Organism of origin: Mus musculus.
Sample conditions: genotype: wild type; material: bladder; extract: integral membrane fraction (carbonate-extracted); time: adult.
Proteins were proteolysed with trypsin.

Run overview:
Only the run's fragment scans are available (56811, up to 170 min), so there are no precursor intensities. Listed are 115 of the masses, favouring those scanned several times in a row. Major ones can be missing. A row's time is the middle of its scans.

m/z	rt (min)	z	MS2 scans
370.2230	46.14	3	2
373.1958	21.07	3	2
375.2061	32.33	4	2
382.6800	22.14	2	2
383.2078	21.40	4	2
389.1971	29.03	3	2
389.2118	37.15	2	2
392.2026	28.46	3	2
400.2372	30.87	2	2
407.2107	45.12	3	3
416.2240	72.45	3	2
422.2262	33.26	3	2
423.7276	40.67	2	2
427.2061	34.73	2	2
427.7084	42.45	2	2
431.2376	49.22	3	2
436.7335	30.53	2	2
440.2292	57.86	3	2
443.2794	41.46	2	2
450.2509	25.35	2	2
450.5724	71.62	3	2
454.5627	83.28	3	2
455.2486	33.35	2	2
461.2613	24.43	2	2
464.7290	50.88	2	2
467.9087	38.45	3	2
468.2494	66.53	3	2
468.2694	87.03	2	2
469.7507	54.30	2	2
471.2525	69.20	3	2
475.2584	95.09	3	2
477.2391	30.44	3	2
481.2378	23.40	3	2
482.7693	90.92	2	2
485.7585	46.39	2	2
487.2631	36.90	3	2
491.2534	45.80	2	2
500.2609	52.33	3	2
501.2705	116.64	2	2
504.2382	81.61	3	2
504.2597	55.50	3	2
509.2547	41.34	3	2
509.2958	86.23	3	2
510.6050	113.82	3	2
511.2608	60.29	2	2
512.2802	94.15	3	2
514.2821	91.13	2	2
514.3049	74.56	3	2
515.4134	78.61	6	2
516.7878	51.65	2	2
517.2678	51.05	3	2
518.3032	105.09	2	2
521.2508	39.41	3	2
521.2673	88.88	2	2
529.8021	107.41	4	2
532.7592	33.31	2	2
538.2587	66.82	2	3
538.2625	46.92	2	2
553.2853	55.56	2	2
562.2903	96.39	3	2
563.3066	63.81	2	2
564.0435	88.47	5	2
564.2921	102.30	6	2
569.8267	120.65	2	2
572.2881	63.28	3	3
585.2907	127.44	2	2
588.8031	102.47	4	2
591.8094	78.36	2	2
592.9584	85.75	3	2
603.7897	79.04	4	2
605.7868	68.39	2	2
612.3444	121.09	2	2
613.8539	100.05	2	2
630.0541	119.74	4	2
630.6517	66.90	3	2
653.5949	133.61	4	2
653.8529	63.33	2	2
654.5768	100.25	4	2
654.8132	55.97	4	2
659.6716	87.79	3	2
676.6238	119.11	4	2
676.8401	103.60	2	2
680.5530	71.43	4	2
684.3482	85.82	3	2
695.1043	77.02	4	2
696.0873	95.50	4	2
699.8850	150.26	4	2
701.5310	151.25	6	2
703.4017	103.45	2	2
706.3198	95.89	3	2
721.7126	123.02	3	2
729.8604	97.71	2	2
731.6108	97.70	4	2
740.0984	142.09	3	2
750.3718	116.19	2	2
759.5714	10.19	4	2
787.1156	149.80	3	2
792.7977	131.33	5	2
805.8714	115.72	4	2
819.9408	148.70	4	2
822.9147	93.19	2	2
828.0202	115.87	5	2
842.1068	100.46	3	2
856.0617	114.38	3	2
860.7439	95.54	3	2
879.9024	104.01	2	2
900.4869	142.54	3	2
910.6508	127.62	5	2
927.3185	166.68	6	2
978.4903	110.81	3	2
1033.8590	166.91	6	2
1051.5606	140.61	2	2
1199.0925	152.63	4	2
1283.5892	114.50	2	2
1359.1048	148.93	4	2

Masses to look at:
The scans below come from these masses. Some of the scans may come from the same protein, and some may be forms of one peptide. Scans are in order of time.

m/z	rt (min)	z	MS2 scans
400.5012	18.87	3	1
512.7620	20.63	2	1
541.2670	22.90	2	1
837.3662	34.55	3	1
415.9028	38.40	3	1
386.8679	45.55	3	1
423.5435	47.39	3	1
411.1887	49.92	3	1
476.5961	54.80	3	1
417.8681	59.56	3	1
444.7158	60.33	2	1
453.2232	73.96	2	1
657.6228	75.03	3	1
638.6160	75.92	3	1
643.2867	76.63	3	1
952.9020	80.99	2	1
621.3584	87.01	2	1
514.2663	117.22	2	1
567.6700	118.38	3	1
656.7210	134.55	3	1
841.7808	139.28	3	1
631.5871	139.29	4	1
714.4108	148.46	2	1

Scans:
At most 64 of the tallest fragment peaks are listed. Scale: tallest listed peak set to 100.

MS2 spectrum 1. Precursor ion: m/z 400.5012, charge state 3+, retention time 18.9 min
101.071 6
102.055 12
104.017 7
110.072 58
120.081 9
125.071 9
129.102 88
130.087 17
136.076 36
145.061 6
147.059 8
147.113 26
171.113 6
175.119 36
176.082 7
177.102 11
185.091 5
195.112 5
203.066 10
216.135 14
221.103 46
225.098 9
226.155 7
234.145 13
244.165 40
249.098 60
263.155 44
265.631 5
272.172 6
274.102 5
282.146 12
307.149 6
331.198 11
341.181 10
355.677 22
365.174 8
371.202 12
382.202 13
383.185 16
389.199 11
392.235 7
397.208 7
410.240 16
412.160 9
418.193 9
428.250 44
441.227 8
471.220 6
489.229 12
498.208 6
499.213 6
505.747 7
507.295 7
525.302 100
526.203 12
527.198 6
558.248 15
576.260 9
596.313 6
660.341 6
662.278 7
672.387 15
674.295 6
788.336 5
Leading candidate: unknown
Part of the spectrum fits: SKSDASTPPSPK (3+, m/z 401.21): 147.113 y(1); 216.135 b(2); 244.165 y(2); 331.198 y(3); 418.193 b(4); 428.250 y(4); 489.229 b(5); 525.302 y(5); 576.260 b(6)

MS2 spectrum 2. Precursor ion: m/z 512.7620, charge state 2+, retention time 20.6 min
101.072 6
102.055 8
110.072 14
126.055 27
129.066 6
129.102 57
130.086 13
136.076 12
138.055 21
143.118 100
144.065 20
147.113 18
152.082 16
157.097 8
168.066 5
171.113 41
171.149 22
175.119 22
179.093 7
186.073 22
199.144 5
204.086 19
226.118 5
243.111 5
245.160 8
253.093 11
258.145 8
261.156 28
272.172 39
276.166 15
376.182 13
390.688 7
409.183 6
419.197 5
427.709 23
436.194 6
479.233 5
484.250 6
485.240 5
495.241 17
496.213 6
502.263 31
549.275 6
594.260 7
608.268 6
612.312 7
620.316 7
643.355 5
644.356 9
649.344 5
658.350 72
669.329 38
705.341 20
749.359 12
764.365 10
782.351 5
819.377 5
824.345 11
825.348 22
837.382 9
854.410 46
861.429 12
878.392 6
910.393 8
Leading candidate: GLGQGVHDNK
Conf.: 99%
Source protein: Alpha-mannosidase 2 (Man2a1, P27046)
Marked peaks: 101.072 Q immonium; 110.072 H immonium; 129.102 y(1)-H2O; 130.086 y(1)-NH3; 143.118 a(2); 147.113 y(1); 171.113 b(2); 243.111 int. GQG; 261.156 y(2); 376.182 y(3); 390.688 y(7)-NH3++; 409.183 int. GVHD; 419.197 y(8)-NH3++; 427.709 y(8)++; 484.250 y(9)++; 496.213 y(4)-NH3; 612.312 y(5); 649.344 b(7); 669.329 y(6); 764.365 b(8); 837.382 y(8)-NH3; 854.410 y(8)

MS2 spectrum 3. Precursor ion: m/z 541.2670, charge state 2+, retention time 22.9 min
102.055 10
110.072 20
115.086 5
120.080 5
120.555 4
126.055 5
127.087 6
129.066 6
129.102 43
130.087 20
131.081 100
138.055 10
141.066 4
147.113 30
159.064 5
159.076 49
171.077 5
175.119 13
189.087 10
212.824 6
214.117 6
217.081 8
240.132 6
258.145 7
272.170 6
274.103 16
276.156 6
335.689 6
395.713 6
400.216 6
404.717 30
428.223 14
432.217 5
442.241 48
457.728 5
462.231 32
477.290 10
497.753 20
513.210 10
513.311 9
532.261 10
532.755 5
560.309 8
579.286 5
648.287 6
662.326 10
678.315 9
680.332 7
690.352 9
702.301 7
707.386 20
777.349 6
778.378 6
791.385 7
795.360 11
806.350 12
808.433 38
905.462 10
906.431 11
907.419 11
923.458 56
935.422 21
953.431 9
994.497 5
Leading candidate: SADTFRQEK
Conf.: 99%
Source protein: Fibulin-1 (Fbln1, Q08879)
Marked peaks: 102.055 E immonium; 120.080 F immonium; 129.102 y(1)-H2O; 130.087 y(1)-NH3; 131.081 a(2); 141.066 b(2)-H2O; 147.113 y(1); 159.076 b(2); 189.087 int. DT-CO; 217.081 int. DT; 258.145 y(2)-H2O; 274.103 b(3); 276.156 y(2); 395.713 y(6)-H2O++; 404.717 y(6)++; 462.231 y(7)++; 497.753 y(8)++; 532.261 p-H2O++; 532.755 p-NH3++; 560.309 y(4); 678.315 b(6); 690.352 y(5)-NH3; 707.386 y(5); 808.433 y(6); 905.462 y(7)-H2O; 906.431 y(7)-NH3; 923.458 y(7); 935.422 b(8); 994.497 y(8)

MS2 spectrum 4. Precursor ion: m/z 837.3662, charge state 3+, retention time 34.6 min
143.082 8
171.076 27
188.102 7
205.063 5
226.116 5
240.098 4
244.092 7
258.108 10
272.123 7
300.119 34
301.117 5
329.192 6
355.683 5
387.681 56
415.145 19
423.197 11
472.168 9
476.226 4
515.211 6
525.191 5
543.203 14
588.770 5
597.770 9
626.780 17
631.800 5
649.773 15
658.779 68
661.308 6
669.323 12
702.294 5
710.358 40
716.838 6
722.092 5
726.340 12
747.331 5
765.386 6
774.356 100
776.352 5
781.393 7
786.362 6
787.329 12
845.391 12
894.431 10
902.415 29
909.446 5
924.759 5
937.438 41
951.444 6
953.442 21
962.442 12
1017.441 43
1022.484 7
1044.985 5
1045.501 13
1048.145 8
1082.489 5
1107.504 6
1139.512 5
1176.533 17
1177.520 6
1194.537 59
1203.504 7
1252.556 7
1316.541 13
Leading candidate: no peptide assigned

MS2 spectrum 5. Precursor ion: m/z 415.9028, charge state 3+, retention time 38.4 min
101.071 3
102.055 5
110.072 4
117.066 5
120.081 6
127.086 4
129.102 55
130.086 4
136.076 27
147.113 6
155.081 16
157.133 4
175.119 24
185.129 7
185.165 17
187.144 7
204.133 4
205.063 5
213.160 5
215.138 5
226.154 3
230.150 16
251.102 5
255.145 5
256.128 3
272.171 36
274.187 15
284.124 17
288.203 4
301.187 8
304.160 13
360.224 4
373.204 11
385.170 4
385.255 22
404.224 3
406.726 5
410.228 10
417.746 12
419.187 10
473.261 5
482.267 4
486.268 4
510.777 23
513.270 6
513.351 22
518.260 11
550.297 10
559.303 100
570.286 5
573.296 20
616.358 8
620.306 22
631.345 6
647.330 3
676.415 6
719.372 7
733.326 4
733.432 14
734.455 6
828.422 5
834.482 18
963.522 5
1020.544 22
Leading candidate: KPGETGYKIPR
Conf.: 99%
Source protein: 3-oxo-5-alpha-steroid 4-dehydrogenase 1 (Srd5a1, Q68FF9)
Marked peaks: 102.055 E immonium; 127.086 int. PG-CO; 136.076 Y immonium; 155.081 int. PG; 175.119 y(1); 226.154 b(2); 255.145 y(2)-NH3; 272.171 y(2); 284.124 int. PGE; 373.204 y(10)+++; 385.170 int. PGET; 385.255 y(3); 410.228 p-NH3+++; 417.746 y(7)++; 473.261 y(8)-H2O++; 482.267 y(8)++; 510.777 y(9)++; 513.270 b(5); 513.351 y(4); 550.297 y(10)-H2O++; 559.303 y(10)++; 570.286 b(6); 676.415 y(5); 733.432 y(6); 834.482 y(7); 963.522 y(8); 1020.544 y(9)

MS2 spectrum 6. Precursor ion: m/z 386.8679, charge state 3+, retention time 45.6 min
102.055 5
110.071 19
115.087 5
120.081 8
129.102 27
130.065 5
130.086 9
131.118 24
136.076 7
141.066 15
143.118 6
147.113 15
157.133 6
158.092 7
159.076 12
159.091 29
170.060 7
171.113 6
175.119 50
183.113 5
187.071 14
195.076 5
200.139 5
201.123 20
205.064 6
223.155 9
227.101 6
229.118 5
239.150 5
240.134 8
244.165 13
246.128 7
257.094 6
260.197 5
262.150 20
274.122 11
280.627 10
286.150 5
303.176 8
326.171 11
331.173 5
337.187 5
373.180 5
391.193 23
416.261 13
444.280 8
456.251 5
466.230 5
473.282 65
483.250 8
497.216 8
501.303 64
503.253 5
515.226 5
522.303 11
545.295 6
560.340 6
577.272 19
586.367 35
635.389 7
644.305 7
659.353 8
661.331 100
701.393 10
Leading candidate: KQPEVWESR
Conf.: 99%
Source protein: SUN domain-containing protein 2 (Sun2, Q8BJS4)
Marked peaks: 102.055 E immonium; 120.081 b(2)-H2O++; 158.092 y(1)-NH3; 159.091 W immonium; 175.119 y(1); 239.150 b(2)-H2O; 240.134 b(2)-NH3; 262.150 y(2); 280.627 y(4)-NH3++; 326.171 int. PEV; 337.187 b(3)-NH3; 373.180 y(3)-H2O; 391.193 y(3); 466.230 b(4)-NH3; 483.250 b(4); 577.272 y(4)
Probable second peptide in the scan: IC[Carbamidomethyl]GPSLK (2+, m/z 387.71): 147.113 y(1); 260.197 y(2); 274.122 b(2); 444.280 y(4); 501.303 y(5); 515.226 b(5); 661.331 y(6)

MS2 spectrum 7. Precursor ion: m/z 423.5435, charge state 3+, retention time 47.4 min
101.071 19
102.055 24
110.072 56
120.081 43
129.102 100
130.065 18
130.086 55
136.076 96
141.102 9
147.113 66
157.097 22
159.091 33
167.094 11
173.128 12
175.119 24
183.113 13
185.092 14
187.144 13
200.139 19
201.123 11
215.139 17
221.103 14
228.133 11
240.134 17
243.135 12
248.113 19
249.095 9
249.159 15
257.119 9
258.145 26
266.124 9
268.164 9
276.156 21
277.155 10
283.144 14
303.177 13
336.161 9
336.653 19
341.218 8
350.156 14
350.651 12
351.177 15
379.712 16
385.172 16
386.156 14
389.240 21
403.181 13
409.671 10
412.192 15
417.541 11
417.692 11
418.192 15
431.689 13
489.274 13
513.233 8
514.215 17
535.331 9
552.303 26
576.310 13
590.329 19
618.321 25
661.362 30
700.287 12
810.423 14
Leading candidate: QHHQWYLEK
Conf.: 99%
Source protein: 3-oxo-5-alpha-steroid 4-dehydrogenase 1 (Srd5a1, Q68FF9)
Marked peaks: 101.071 a(1); 102.055 E immonium; 110.072 H immonium; 129.102 y(1)-H2O; 130.086 y(1)-NH3; 136.076 Y immonium; 147.113 y(1); 159.091 W immonium; 215.139 int. LE-CO; 243.135 int. LE; 248.113 b(2)-H2O; 249.095 b(2)-NH3; 249.159 int. YL-CO; 257.119 b(4)-H2O++; 258.145 y(2)-H2O; 266.124 b(2); 276.156 y(2); 277.155 int. YL; 350.156 b(5)-H2O++; 350.651 b(5)-NH3++; 385.172 b(3)-H2O; 386.156 b(3)-NH3; 389.240 y(3); 403.181 b(3); 417.541 p-H2O+++; 431.689 b(6)-H2O++; 513.233 b(4)-H2O; 514.215 b(4)-NH3; 552.303 y(4); 700.287 b(5)-NH3

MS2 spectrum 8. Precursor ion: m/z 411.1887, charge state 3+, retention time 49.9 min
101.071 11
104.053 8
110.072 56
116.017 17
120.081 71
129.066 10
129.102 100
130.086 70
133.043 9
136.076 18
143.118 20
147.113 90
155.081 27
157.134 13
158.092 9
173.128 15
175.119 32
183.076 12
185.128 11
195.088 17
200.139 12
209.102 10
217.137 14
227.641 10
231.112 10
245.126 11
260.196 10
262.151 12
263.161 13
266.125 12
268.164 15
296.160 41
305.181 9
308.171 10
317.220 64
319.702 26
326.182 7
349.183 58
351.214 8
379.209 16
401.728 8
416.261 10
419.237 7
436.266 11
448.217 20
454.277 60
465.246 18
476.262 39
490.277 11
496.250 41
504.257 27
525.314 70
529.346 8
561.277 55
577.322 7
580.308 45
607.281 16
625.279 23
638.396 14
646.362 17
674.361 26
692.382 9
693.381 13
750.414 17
Leading candidate: KGFDC[Carbamidomethyl]QFSSR
Conf.: 99%
Source protein: Alpha-mannosidase 2 (Man2a1, P27046)
Marked peaks: 101.071 Q immonium; 120.081 F immonium; 133.043 C(cam) immonium; 158.092 y(1)-NH3; 175.119 y(1); 245.126 y(2)-NH3; 262.151 y(2); 349.183 y(3); 448.217 b(4); 496.250 y(4); 607.281 y(5)-NH3

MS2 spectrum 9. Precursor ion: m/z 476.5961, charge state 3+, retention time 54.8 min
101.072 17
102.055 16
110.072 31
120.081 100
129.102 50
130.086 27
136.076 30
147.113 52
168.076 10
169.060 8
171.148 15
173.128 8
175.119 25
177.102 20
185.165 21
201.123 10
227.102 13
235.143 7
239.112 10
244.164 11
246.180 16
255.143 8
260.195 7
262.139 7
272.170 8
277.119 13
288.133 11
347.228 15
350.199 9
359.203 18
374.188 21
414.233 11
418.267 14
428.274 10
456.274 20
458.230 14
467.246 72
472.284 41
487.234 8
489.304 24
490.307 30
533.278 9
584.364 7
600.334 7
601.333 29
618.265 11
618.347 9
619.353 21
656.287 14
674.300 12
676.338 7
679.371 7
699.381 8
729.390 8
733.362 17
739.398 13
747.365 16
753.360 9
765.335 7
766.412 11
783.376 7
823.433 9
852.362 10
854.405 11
Leading candidate: RWLKDQELSPR
Conf.: 99%
Source protein: NADH dehydrogenase [ubiquinone] 1 beta subcomplex subunit 6 (Ndufb6, Q3UIU2)
Marked peaks: 101.072 Q immonium; 102.055 E immonium; 175.119 y(1); 255.143 y(2)-NH3; 272.170 y(2); 350.199 b(5)++; 359.203 y(3); 414.233 b(6)++; 428.274 a(3); 456.274 b(3); 472.284 y(4); 584.364 b(4); 601.333 y(5); 699.381 b(5); 729.390 y(6)

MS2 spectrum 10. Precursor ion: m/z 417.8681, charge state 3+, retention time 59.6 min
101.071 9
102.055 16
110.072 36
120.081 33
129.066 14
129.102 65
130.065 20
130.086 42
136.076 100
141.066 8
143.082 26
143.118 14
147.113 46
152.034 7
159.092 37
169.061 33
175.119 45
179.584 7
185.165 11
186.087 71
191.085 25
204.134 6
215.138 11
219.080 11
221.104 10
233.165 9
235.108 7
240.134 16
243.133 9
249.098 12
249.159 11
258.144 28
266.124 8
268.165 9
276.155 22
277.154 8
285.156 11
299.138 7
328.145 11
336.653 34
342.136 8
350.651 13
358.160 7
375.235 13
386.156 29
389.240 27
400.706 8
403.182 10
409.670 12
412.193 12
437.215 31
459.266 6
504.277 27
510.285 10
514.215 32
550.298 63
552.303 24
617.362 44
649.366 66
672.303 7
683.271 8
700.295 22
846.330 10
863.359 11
Relative to scan 7, the neutral mass is about 17.03 Da lighter. Recurring here: that scan's y(1), y(2), y(3) and y(4). Shifted by that mass: that scan's b(2) to 249.098, b(3) to 386.156.
Leading candidate: [Gln->pyro-Glu]-QHHQWYLEK
Conf.: 99%
Source protein: 3-oxo-5-alpha-steroid 4-dehydrogenase 1 (Srd5a1, Q68FF9)
Marked peaks: 101.071 Q immonium; 102.055 E immonium; 110.072 H immonium; 129.102 y(1)-H2O; 130.086 y(1)-NH3; 136.076 Y immonium; 147.113 y(1); 159.092 W immonium; 221.104 a(2); 249.098 b(2); 258.144 y(2)-H2O; 276.155 y(2); 342.136 b(5)-NH3++; 350.651 b(5)++; 358.160 a(3); 386.156 b(3); 389.240 y(3); 403.182 int. HHQ; 412.193 p-NH3+++; 514.215 b(4); 552.303 y(4); 672.303 a(5); 683.271 b(5)-NH3; 700.295 b(5); 846.330 b(6)-NH3; 863.359 b(6)

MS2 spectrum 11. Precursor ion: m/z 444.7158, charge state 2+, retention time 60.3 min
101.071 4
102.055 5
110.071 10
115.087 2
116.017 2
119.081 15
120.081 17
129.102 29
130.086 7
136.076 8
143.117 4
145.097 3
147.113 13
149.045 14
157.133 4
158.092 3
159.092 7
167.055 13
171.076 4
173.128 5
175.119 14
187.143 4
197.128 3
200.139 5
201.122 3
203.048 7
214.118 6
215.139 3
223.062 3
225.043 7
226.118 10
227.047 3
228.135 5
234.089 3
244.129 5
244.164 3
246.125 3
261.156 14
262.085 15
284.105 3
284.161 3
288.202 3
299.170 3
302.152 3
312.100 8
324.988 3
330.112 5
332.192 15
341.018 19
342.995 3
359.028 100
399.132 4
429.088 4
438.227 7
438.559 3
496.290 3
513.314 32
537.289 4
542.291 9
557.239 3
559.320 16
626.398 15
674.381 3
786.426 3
Leading candidate: C[Pyro-carbamidomethyl]SVNLANK
Conf.: 55%
Source protein: Four and a half LIM domains protein 1 (Fhl1, P97447), if the peptide is right
Marked peaks: 116.017 a(1); 129.102 y(1)-H2O; 130.086 y(1)-NH3; 147.113 y(1); 203.048 a(2); 244.129 y(2)-NH3; 261.156 y(2); 312.100 b(3)-H2O; 330.112 b(3); 332.192 y(3); 542.291 y(5)-NH3; 557.239 b(5); 559.320 y(5)

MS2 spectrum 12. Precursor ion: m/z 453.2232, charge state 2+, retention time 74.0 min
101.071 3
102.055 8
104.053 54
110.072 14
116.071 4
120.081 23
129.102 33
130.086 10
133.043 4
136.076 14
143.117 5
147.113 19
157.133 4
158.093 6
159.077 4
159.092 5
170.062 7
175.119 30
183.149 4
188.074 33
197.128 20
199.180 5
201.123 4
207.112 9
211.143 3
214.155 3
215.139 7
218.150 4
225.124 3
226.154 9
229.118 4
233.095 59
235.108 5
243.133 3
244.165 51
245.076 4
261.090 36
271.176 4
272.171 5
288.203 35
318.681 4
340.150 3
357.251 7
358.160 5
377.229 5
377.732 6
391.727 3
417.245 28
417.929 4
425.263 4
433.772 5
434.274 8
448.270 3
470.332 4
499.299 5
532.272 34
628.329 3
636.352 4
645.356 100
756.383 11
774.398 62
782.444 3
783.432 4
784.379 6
Leading candidate: MELDELR
Conf.: 99%
Source protein: a variant or close relative of 3-oxo-5-alpha-steroid 4-dehydrogenase 1 (Srd5a1, Q68FF9)
Marked peaks: 102.055 E immonium; 104.053 M immonium; 158.093 y(1)-NH3; 175.119 y(1); 201.123 int. LD-CO; 215.139 int. EL-CO; 225.124 int. EL-H2O; 229.118 int. LD; 233.095 a(2); 243.133 int. EL; 245.076 int. DE; 261.090 b(2); 271.176 y(2)-NH3; 288.203 y(2); 340.150 int. ELD-H2O; 358.160 int. ELD; 417.245 y(3); 532.272 y(4); 628.329 y(5)-NH3; 645.356 y(5); 756.383 y(6)-H2O; 774.398 y(6)

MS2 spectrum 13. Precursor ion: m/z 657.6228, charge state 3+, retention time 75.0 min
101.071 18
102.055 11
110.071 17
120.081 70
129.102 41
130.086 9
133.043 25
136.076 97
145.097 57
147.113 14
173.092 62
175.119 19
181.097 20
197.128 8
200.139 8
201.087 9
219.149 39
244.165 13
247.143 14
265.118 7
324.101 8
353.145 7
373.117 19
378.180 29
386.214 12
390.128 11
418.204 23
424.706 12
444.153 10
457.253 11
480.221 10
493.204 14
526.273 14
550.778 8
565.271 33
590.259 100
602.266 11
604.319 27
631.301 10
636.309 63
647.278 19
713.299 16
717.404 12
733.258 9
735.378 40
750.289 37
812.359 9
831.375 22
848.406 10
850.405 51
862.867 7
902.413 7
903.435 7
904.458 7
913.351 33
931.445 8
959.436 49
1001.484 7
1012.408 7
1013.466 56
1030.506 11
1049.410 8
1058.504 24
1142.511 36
Leading candidate: FVFH[Carbamidomethyl]NEQVYC[Carbamidomethyl]PDC[Carbamidomethyl]AK
Conf.: 55%
Not ruled out: FVFHNE[Carbamidomethyl]QVYC[Carbamidomethyl]PDC[Carbamidomethyl]AK (prob. 20%)
Localization is not certain.
Source protein: Four and a half LIM domains protein 1 (Fhl1, P97447), if the peptide is right
Marked peaks for the first candidate: 101.071 Q immonium; 102.055 E immonium; 110.071 H immonium; 120.081 F immonium; 129.102 y(1)-H2O; 130.086 y(1)-NH3; 133.043 C(cam) immonium; 136.076 Y immonium; 147.113 y(1); 200.139 y(2)-H2O; 219.149 a(2); 247.143 b(2); 324.101 int. YC[Carbamidomethyl]; 373.117 int. C[Carbamidomethyl]PD; 378.180 y(3); 444.153 int. PDC[Carbamidomethyl]A; 480.221 b(7)++; 493.204 y(4); 590.259 y(5); 733.258 y(6)-NH3; 750.289 y(6); 831.375 b(6); 862.867 y(13)++; 913.351 y(7); 931.445 a(7); 959.436 b(7); 1030.506 a(8); 1058.504 b(8)

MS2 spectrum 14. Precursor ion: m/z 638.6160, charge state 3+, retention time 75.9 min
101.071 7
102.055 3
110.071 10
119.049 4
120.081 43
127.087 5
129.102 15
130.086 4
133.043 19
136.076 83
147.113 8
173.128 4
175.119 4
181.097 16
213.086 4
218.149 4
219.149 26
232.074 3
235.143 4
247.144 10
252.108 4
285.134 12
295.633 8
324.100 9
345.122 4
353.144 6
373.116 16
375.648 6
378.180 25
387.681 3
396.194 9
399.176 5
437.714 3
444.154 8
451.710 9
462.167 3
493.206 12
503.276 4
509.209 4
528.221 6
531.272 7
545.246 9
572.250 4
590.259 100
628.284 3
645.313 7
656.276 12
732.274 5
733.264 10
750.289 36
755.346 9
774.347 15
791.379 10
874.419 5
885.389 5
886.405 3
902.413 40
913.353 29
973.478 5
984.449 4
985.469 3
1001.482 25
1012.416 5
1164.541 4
Leading candidate: FVFHNEQVYC[Carbamidomethyl]PDC[Carbamidomethyl]AK
Conf.: 99%
Source protein: Four and a half LIM domains protein 1 (Fhl1, P97447)
Marked peaks: 101.071 Q immonium; 102.055 E immonium; 110.071 H immonium; 120.081 F immonium; 129.102 y(1)-H2O; 130.086 y(1)-NH3; 133.043 C(cam) immonium; 136.076 Y immonium; 147.113 y(1); 213.086 int. PD; 218.149 y(2); 219.149 a(2); 232.074 int. C[Carbamidomethyl]A; 247.144 b(2); 252.108 int. HN; 285.134 int. FH; 295.633 y(5)++; 324.100 int. YC[Carbamidomethyl]; 373.116 int. C[Carbamidomethyl]PD; 375.648 y(6)++; 378.180 y(3); 387.681 b(6)++; 399.176 int. FHN; 444.154 int. PDC[Carbamidomethyl]A; 451.710 b(7)++; 493.206 y(4); 503.276 a(4); 509.209 int. HNEQ; 528.221 int. FHNE; 531.272 b(4); 572.250 y(5)-H2O; 590.259 y(5); 628.284 b(5)-NH3; 645.313 b(5); 732.274 y(6)-H2O; 733.264 y(6)-NH3; 750.289 y(6); 874.419 a(7); 885.389 b(7)-NH3; 902.413 b(7); 913.353 y(7); 984.449 b(8)-NH3; 1001.482 b(8); 1012.416 y(8); 1164.541 b(9)

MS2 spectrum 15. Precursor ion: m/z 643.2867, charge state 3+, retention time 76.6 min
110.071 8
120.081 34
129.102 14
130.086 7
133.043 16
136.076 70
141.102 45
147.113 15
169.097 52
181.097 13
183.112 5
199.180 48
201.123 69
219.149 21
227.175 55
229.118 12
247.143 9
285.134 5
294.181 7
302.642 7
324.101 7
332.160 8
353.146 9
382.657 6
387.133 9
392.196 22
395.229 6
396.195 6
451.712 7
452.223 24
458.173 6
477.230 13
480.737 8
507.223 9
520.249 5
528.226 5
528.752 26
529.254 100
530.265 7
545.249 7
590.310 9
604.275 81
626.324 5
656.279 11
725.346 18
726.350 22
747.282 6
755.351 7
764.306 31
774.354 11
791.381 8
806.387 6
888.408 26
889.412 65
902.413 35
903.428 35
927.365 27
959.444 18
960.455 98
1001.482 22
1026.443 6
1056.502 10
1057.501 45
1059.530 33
Relative to scan 14, this peptide measures about 14.01 Da heavier. Shared peaks include that scan's b(2), b(7), b(7)++, b(8) and y(1). Moved by the same mass, divided by the ion's charge: scan 14's y(3) to 392.196, y(4) to 507.223, y(5) to 604.275, y(5)++ to 302.642, y(6) to 764.306.
Leading candidate: FVFHNEQVYC[Carbamidomethyl]PDC[Propionamide]AK
Conf.: 75%
Source protein: Four and a half LIM domains protein 1 (Fhl1, P97447), if the peptide is right
Marked peaks: 110.071 H immonium; 120.081 F immonium; 129.102 y(1)-H2O; 130.086 y(1)-NH3; 133.043 C(cam) immonium; 136.076 Y immonium; 147.113 y(1); 201.123 y(2)-NH3; 219.149 a(2); 247.143 b(2); 302.642 y(5)++; 382.657 y(6)++; 387.133 int. PDC[Propionamide]; 392.196 y(3); 451.712 b(7)++; 458.173 int. PDC[Propionamide]A; 507.223 y(4); 604.275 y(5); 747.282 y(6)-NH3; 764.306 y(6); 774.354 b(6); 902.413 b(7); 927.365 y(7); 1001.482 b(8); 1026.443 y(8)

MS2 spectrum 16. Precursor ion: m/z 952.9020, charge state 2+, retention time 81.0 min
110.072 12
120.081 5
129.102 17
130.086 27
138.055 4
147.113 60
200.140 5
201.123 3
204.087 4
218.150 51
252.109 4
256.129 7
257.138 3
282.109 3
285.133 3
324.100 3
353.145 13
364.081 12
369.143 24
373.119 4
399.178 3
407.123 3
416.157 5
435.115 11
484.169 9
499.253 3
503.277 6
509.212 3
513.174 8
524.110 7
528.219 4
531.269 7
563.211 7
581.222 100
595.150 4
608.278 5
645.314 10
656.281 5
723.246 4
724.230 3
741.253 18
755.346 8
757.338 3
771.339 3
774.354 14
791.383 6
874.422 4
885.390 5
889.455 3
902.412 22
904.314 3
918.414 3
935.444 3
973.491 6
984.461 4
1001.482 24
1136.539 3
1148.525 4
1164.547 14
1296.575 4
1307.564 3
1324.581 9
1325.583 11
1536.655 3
Relative to scan 14, the neutral mass is about 9.04 Da lighter. Shared peaks include scan 14's b(4), b(5), b(7), b(8), b(9), y(1) and y(2). Shifted by that mass: that scan's y(3) to 369.143, y(4) to 484.169, y(5) to 581.222, y(6) to 741.253, y(7) to 904.314.
Leading candidate: FVFHNEQVYC[Carbamidomethyl]PDC[Trioxidation]AK
Conf.: 90%
Source protein: Four and a half LIM domains protein 1 (Fhl1, P97447)
Marked peaks: 110.072 H immonium; 120.081 F immonium; 129.102 y(1)-H2O; 130.086 y(1)-NH3; 147.113 y(1); 200.140 y(2)-H2O; 201.123 y(2)-NH3; 218.150 y(2); 252.109 int. HN; 257.138 int. FH-CO; 285.133 int. FH; 324.100 int. YC[Carbamidomethyl]; 364.081 int. PDC[Trioxidation]; 369.143 y(3); 373.119 int. C[Carbamidomethyl]PD; 399.178 int. FHN; 435.115 int. PDC[Trioxidation]A; 484.169 y(4); 503.277 a(4); 509.212 int. HNEQ; 524.110 int. C[Carbamidomethyl]PDC[Trioxidation]; 528.219 int. FHNE; 531.269 b(4); 563.211 y(5)-H2O; 581.222 y(5); 645.314 b(5); 723.246 y(6)-H2O; 724.230 y(6)-NH3; 741.253 y(6); 774.354 b(6); 874.422 a(7); 885.390 b(7)-NH3; 902.412 b(7); 904.314 y(7); 973.491 a(8); 984.461 b(8)-NH3; 1001.482 b(8); 1164.547 b(9); 1296.575 a(10); 1324.581 b(10); 1325.583 b(10) isotope; 1536.655 b(12)

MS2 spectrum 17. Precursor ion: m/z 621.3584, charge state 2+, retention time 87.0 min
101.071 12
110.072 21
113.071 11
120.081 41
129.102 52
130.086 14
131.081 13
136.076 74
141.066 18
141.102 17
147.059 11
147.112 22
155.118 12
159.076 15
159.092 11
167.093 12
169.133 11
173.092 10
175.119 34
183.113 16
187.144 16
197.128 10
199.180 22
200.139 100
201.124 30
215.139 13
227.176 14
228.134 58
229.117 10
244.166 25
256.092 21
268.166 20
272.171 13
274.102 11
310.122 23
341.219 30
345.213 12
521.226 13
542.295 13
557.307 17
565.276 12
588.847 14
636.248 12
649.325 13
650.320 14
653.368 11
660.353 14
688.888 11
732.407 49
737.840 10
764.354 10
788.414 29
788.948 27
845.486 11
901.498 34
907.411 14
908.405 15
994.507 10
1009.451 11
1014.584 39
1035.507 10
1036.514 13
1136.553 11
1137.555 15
Leading candidate: NILIQSDLTPK
Conf.: 99%
Source protein: Tyrosine-protein kinase STYK1 (Styk1, Q6J9G1)
Marked peaks: 101.071 Q immonium; 129.102 y(1)-H2O; 130.086 y(1)-NH3; 147.112 y(1); 200.139 a(2); 228.134 b(2); 244.166 y(2); 341.219 b(3); 345.213 y(3); 660.353 y(6); 788.414 y(7); 901.498 y(8); 1014.584 y(9)

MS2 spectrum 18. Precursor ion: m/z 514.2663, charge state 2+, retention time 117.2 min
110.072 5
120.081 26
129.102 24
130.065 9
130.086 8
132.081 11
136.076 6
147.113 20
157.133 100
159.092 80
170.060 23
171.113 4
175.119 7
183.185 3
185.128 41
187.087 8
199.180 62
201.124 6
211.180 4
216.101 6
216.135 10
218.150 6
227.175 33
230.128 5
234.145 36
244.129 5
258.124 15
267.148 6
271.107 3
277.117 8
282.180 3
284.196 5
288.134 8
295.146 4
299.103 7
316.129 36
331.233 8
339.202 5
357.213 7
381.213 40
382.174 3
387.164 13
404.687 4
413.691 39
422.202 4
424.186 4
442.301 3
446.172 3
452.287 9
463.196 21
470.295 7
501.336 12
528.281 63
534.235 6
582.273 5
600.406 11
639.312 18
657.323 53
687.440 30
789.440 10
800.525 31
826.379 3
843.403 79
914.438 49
Leading candidate: LAWEFFSK
Conf.: 99%
Source protein: Serine palmitoyltransferase small subunit B (Sptssb, Q925E8)
Marked peaks: 120.081 F immonium; 129.102 y(1)-H2O; 130.086 y(1)-NH3; 147.113 y(1); 157.133 a(2); 159.092 W immonium; 185.128 b(2); 216.135 y(2)-H2O; 230.128 int. AW-CO; 234.145 y(2); 258.124 int. AW; 267.148 int. FF-CO; 277.117 int. EF; 288.134 int. WE-CO; 295.146 int. FF; 316.129 int. WE; 381.213 y(3); 382.174 int. FFS; 387.164 int. AWE; 413.691 y(6)-NH3++; 422.202 y(6)++; 424.186 int. EFF; 463.196 int. WEF; 528.281 y(4); 534.235 int. AWEF; 639.312 y(5)-H2O; 657.323 y(5); 826.379 y(6)-NH3; 843.403 y(6); 914.438 y(7)

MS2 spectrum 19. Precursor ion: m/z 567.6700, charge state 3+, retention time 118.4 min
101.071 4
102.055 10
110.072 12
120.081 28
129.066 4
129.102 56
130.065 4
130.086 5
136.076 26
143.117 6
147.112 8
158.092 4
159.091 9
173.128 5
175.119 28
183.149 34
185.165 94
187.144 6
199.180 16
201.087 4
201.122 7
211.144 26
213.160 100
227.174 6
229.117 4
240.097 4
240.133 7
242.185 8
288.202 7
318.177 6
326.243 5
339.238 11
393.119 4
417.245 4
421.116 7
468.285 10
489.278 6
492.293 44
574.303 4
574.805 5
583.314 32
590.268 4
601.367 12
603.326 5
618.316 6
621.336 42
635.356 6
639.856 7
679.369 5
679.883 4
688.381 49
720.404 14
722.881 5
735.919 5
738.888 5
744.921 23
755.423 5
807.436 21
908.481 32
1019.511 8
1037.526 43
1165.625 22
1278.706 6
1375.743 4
Leading candidate: VLLPLKETSVEGFLR
Conf.: 99%
Source protein: Tyrosine-protein kinase STYK1 (Styk1, Q6J9G1)
Marked peaks: 102.055 E immonium; 120.081 F immonium; 158.092 y(1)-NH3; 175.119 y(1); 183.149 int. LP-CO; 185.165 a(2); 199.180 int. LL-CO; 201.122 int. VE-CO; 211.144 int. LP; 213.160 b(2); 227.174 int. LL; 229.117 int. VE; 242.185 int. LK; 288.202 y(2); 326.243 b(3); 339.238 int. PLK; 468.285 int. PLKE; 492.293 y(4); 574.805 y(10)-NH3++; 583.314 y(10)++; 603.326 y(5)-H2O; 621.336 y(5); 639.856 y(11)++; 688.381 y(12)++; 720.404 y(6); 735.919 y(13)-H2O++; 744.921 y(13)++; 807.436 y(7); 908.481 y(8); 1019.511 y(9)-H2O; 1037.526 y(9); 1165.625 y(10); 1278.706 y(11)

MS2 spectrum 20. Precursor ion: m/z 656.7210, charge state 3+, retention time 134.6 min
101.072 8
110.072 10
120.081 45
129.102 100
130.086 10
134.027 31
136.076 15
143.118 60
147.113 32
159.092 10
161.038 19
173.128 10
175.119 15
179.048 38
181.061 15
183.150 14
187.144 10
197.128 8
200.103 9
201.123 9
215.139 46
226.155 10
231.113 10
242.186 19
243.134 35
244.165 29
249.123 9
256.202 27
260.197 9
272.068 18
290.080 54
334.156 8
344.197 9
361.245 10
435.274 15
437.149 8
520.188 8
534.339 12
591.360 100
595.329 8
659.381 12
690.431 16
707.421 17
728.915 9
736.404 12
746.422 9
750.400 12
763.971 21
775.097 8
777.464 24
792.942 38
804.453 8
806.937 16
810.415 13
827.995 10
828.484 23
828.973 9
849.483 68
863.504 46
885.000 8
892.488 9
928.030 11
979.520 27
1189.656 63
Leading candidate: LEAQLASLRQELAALTLK
Conf.: 90%
Source protein: SUN domain-containing protein 2 (Sun2, Q8BJS4)
Marked peaks: 101.072 Q immonium; 129.102 y(1)-H2O; 130.086 y(1)-NH3; 147.113 y(1); 215.139 a(2); 242.186 y(2)-H2O; 243.134 b(2); 260.197 y(2); 361.245 y(3); 707.421 y(13)++; 763.971 y(14)++; 804.453 b(15)++; 827.995 y(15)++; 863.504 y(16)++; 928.030 y(17)++

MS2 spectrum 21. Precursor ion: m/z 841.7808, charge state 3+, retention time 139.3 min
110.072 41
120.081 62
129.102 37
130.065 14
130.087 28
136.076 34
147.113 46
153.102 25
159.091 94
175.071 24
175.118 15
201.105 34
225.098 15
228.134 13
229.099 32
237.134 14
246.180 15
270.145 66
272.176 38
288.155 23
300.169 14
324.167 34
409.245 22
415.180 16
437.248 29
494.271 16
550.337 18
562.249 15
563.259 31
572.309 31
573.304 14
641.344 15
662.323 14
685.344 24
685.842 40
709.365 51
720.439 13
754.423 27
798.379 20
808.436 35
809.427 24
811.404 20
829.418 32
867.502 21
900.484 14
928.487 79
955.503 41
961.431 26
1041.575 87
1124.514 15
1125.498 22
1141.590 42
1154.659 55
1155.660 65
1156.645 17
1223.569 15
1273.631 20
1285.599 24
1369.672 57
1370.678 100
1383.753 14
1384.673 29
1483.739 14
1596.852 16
Leading candidate: SSLFAVSHVLIPMWFVHYYVK
Conf.: 99%
Source protein: NADH dehydrogenase [ubiquinone] 1 beta subcomplex subunit 6 (Ndufb6, Q3UIU2)
Marked peaks: 110.072 H immonium; 120.081 F immonium; 129.102 y(1)-H2O; 130.087 y(1)-NH3; 136.076 Y immonium; 147.113 y(1); 159.091 W immonium; 175.071 b(2); 201.105 int. PM-CO; 225.098 int. SH; 229.099 int. PM; 237.134 int. HV; 246.180 y(2); 270.145 b(3)-H2O; 288.155 b(3); 324.167 int. VSH; 409.245 y(3); 415.180 int. PMW; 437.248 int. SHVL; 562.249 int. PMWF; 563.259 int. VHYY; 572.309 y(4); 685.344 y(10)++; 685.842 y(10)++ isotope; 709.365 y(5); 798.379 int. PMWFVH; 808.436 y(6); 811.404 b(8)-H2O; 829.418 b(8); 928.487 b(9); 955.503 y(7); 1041.575 b(10); 1141.590 y(8); 1154.659 b(11); 1155.660 b(11) isotope; 1369.672 y(10)

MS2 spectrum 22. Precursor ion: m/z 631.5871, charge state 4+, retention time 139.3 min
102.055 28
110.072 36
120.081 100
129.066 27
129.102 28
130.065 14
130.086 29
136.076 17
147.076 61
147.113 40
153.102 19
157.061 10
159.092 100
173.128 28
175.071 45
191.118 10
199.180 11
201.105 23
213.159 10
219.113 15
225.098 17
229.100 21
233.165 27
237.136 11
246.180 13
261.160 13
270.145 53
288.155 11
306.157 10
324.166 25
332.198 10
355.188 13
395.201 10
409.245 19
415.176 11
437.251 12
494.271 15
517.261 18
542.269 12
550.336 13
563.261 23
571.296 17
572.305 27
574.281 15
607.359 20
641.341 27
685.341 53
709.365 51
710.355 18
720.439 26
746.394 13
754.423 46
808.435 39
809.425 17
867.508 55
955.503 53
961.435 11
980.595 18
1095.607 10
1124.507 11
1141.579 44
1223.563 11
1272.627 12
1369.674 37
Same neutral mass as scan 21, in a different charge state and at about the same time. Shared peaks include that scan's y(3), y(4), y(5), y(6), y(7), y(8), y(10) and y(10)++.
Leading candidate: SSLFAVSHVLIPMWFVHYYVK
Conf.: 99%
Source protein: NADH dehydrogenase [ubiquinone] 1 beta subcomplex subunit 6 (Ndufb6, Q3UIU2)
Marked peaks: 110.072 H immonium; 120.081 F immonium; 129.102 y(1)-H2O; 130.086 y(1)-NH3; 136.076 Y immonium; 147.076 a(2); 147.113 y(1); 157.061 b(2)-H2O; 159.092 W immonium; 175.071 b(2); 191.118 int. FA-CO; 201.105 int. PM-CO; 213.159 int. VL; 219.113 int. FA; 225.098 int. SH; 229.100 int. PM; 233.165 int. LF-CO; 237.136 int. HV; 246.180 y(2); 261.160 int. LF; 288.155 b(3); 306.157 int. VSH-H2O; 324.166 int. VSH; 332.198 int. LFA; 355.188 y(5)++; 395.201 int. AVSH; 409.245 y(3); 437.251 int. SHVL; 563.261 int. VHYY; 571.296 y(8)++; 572.305 y(4); 685.341 y(10)++; 709.365 y(5); 808.435 y(6); 955.503 y(7); 1141.579 y(8); 1272.627 y(9); 1369.674 y(10)

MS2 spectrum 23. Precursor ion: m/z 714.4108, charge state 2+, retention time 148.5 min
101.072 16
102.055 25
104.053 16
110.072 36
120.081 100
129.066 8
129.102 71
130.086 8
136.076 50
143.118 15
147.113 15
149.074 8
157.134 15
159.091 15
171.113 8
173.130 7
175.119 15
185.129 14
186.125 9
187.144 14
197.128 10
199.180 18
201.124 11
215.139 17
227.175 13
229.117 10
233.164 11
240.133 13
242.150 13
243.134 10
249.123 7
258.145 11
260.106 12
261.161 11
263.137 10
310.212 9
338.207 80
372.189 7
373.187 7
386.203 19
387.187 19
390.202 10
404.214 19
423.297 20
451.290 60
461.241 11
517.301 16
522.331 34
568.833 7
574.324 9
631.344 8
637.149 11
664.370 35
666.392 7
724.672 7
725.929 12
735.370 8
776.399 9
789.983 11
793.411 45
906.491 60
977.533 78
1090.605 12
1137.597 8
Leading candidate: [Gln->pyro-Glu]-QILLALEFLQEK
Conf.: 99%
Source protein: Tyrosine-protein kinase STYK1 (Styk1, Q6J9G1)
Marked peaks: 101.072 Q immonium; 102.055 E immonium; 120.081 F immonium; 129.102 y(1)-H2O; 130.086 y(1)-NH3; 147.113 y(1); 157.134 int. LA-CO; 185.129 int. LA; 197.128 a(2); 199.180 int. IL-CO; 215.139 int. LE-CO; 227.175 int. IL; 233.164 int. FL-CO; 242.150 int. LQ; 243.134 int. LE; 258.145 y(2)-H2O; 261.161 int. FL; 310.212 a(3); 338.207 b(3); 372.189 int. LEF-H2O; 386.203 y(3)-H2O; 387.187 y(3)-NH3; 390.202 int. LEF; 404.214 y(3); 423.297 a(4); 451.290 b(4); 461.241 int. ALEF; 517.301 y(4); 522.331 b(5); 664.370 y(5); 793.411 y(6); 906.491 y(7); 977.533 y(8); 1090.605 y(9)

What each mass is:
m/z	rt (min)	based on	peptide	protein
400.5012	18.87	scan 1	no label	-
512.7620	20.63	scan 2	GLGQGVHDNK	Man2a1
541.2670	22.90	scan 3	SADTFRQEK	Fbln1
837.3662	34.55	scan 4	no label	-
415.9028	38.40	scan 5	KPGETGYKIPR	Srd5a1
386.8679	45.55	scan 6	KQPEVWESR	Sun2
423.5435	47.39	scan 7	QHHQWYLEK	Srd5a1
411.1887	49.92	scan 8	KGFDC[Carbamidomethyl]QFSSR	Man2a1
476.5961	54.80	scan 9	RWLKDQELSPR	Ndufb6
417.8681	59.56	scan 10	[Gln->pyro-Glu]-QHHQWYLEK	Srd5a1
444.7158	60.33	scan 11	C[Pyro-carbamidomethyl]SVNLANK (uncertain)	Fhl1, if the peptide is right
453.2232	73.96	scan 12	MELDELR	a variant or close relative of Srd5a1
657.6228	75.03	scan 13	FVFH[Carbamidomethyl]NEQVYC[Carbamidomethyl]PDC[Carbamidomethyl]AK (uncertain)	Fhl1, if the peptide is right
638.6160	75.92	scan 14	FVFHNEQVYC[Carbamidomethyl]PDC[Carbamidomethyl]AK	Fhl1
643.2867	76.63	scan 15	FVFHNEQVYC[Carbamidomethyl]PDC[Propionamide]AK (uncertain)	Fhl1, if the peptide is right
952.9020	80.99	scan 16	FVFHNEQVYC[Carbamidomethyl]PDC[Trioxidation]AK	Fhl1
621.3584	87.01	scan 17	NILIQSDLTPK	Styk1
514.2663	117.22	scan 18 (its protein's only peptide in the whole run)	LAWEFFSK	Sptssb (rests on one peptide)
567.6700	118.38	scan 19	VLLPLKETSVEGFLR	Styk1
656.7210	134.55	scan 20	LEAQLASLRQELAALTLK	Sun2
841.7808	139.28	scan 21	SSLFAVSHVLIPMWFVHYYVK	Ndufb6
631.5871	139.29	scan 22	SSLFAVSHVLIPMWFVHYYVK	Ndufb6
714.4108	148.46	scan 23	[Gln->pyro-Glu]-QILLALEFLQEK	Styk1

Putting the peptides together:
- Scans 2 and 8: 2 peptides of Alpha-mannosidase 2 (Man2a1, P27046). These scans cover residues 966-975 and 1077-1086 of its 1150 residues.
- Scans 5, 7, 10 and 12: 3 peptides of 3-oxo-5-alpha-steroid 4-dehydrogenase 1 (Srd5a1, Q68FF9) or of its close relatives.
- Scans 6 and 20: 2 peptides of SUN domain-containing protein 2 (Sun2, Q8BJS4). These scans cover residues 270-278 and 428-445 of its 731 residues.
- Scans 9, 21 and 22: 2 peptides of NADH dehydrogenase [ubiquinone] 1 beta subcomplex subunit 6 (Ndufb6, Q3UIU2). These scans cover residues 21-31 and 67-87 of its 128 residues.
- Scans 17, 19 and 23: 3 peptides of Tyrosine-protein kinase STYK1 (Styk1, Q6J9G1). These scans cover residues 88-102, 239-250 and 261-271 of its 429 residues.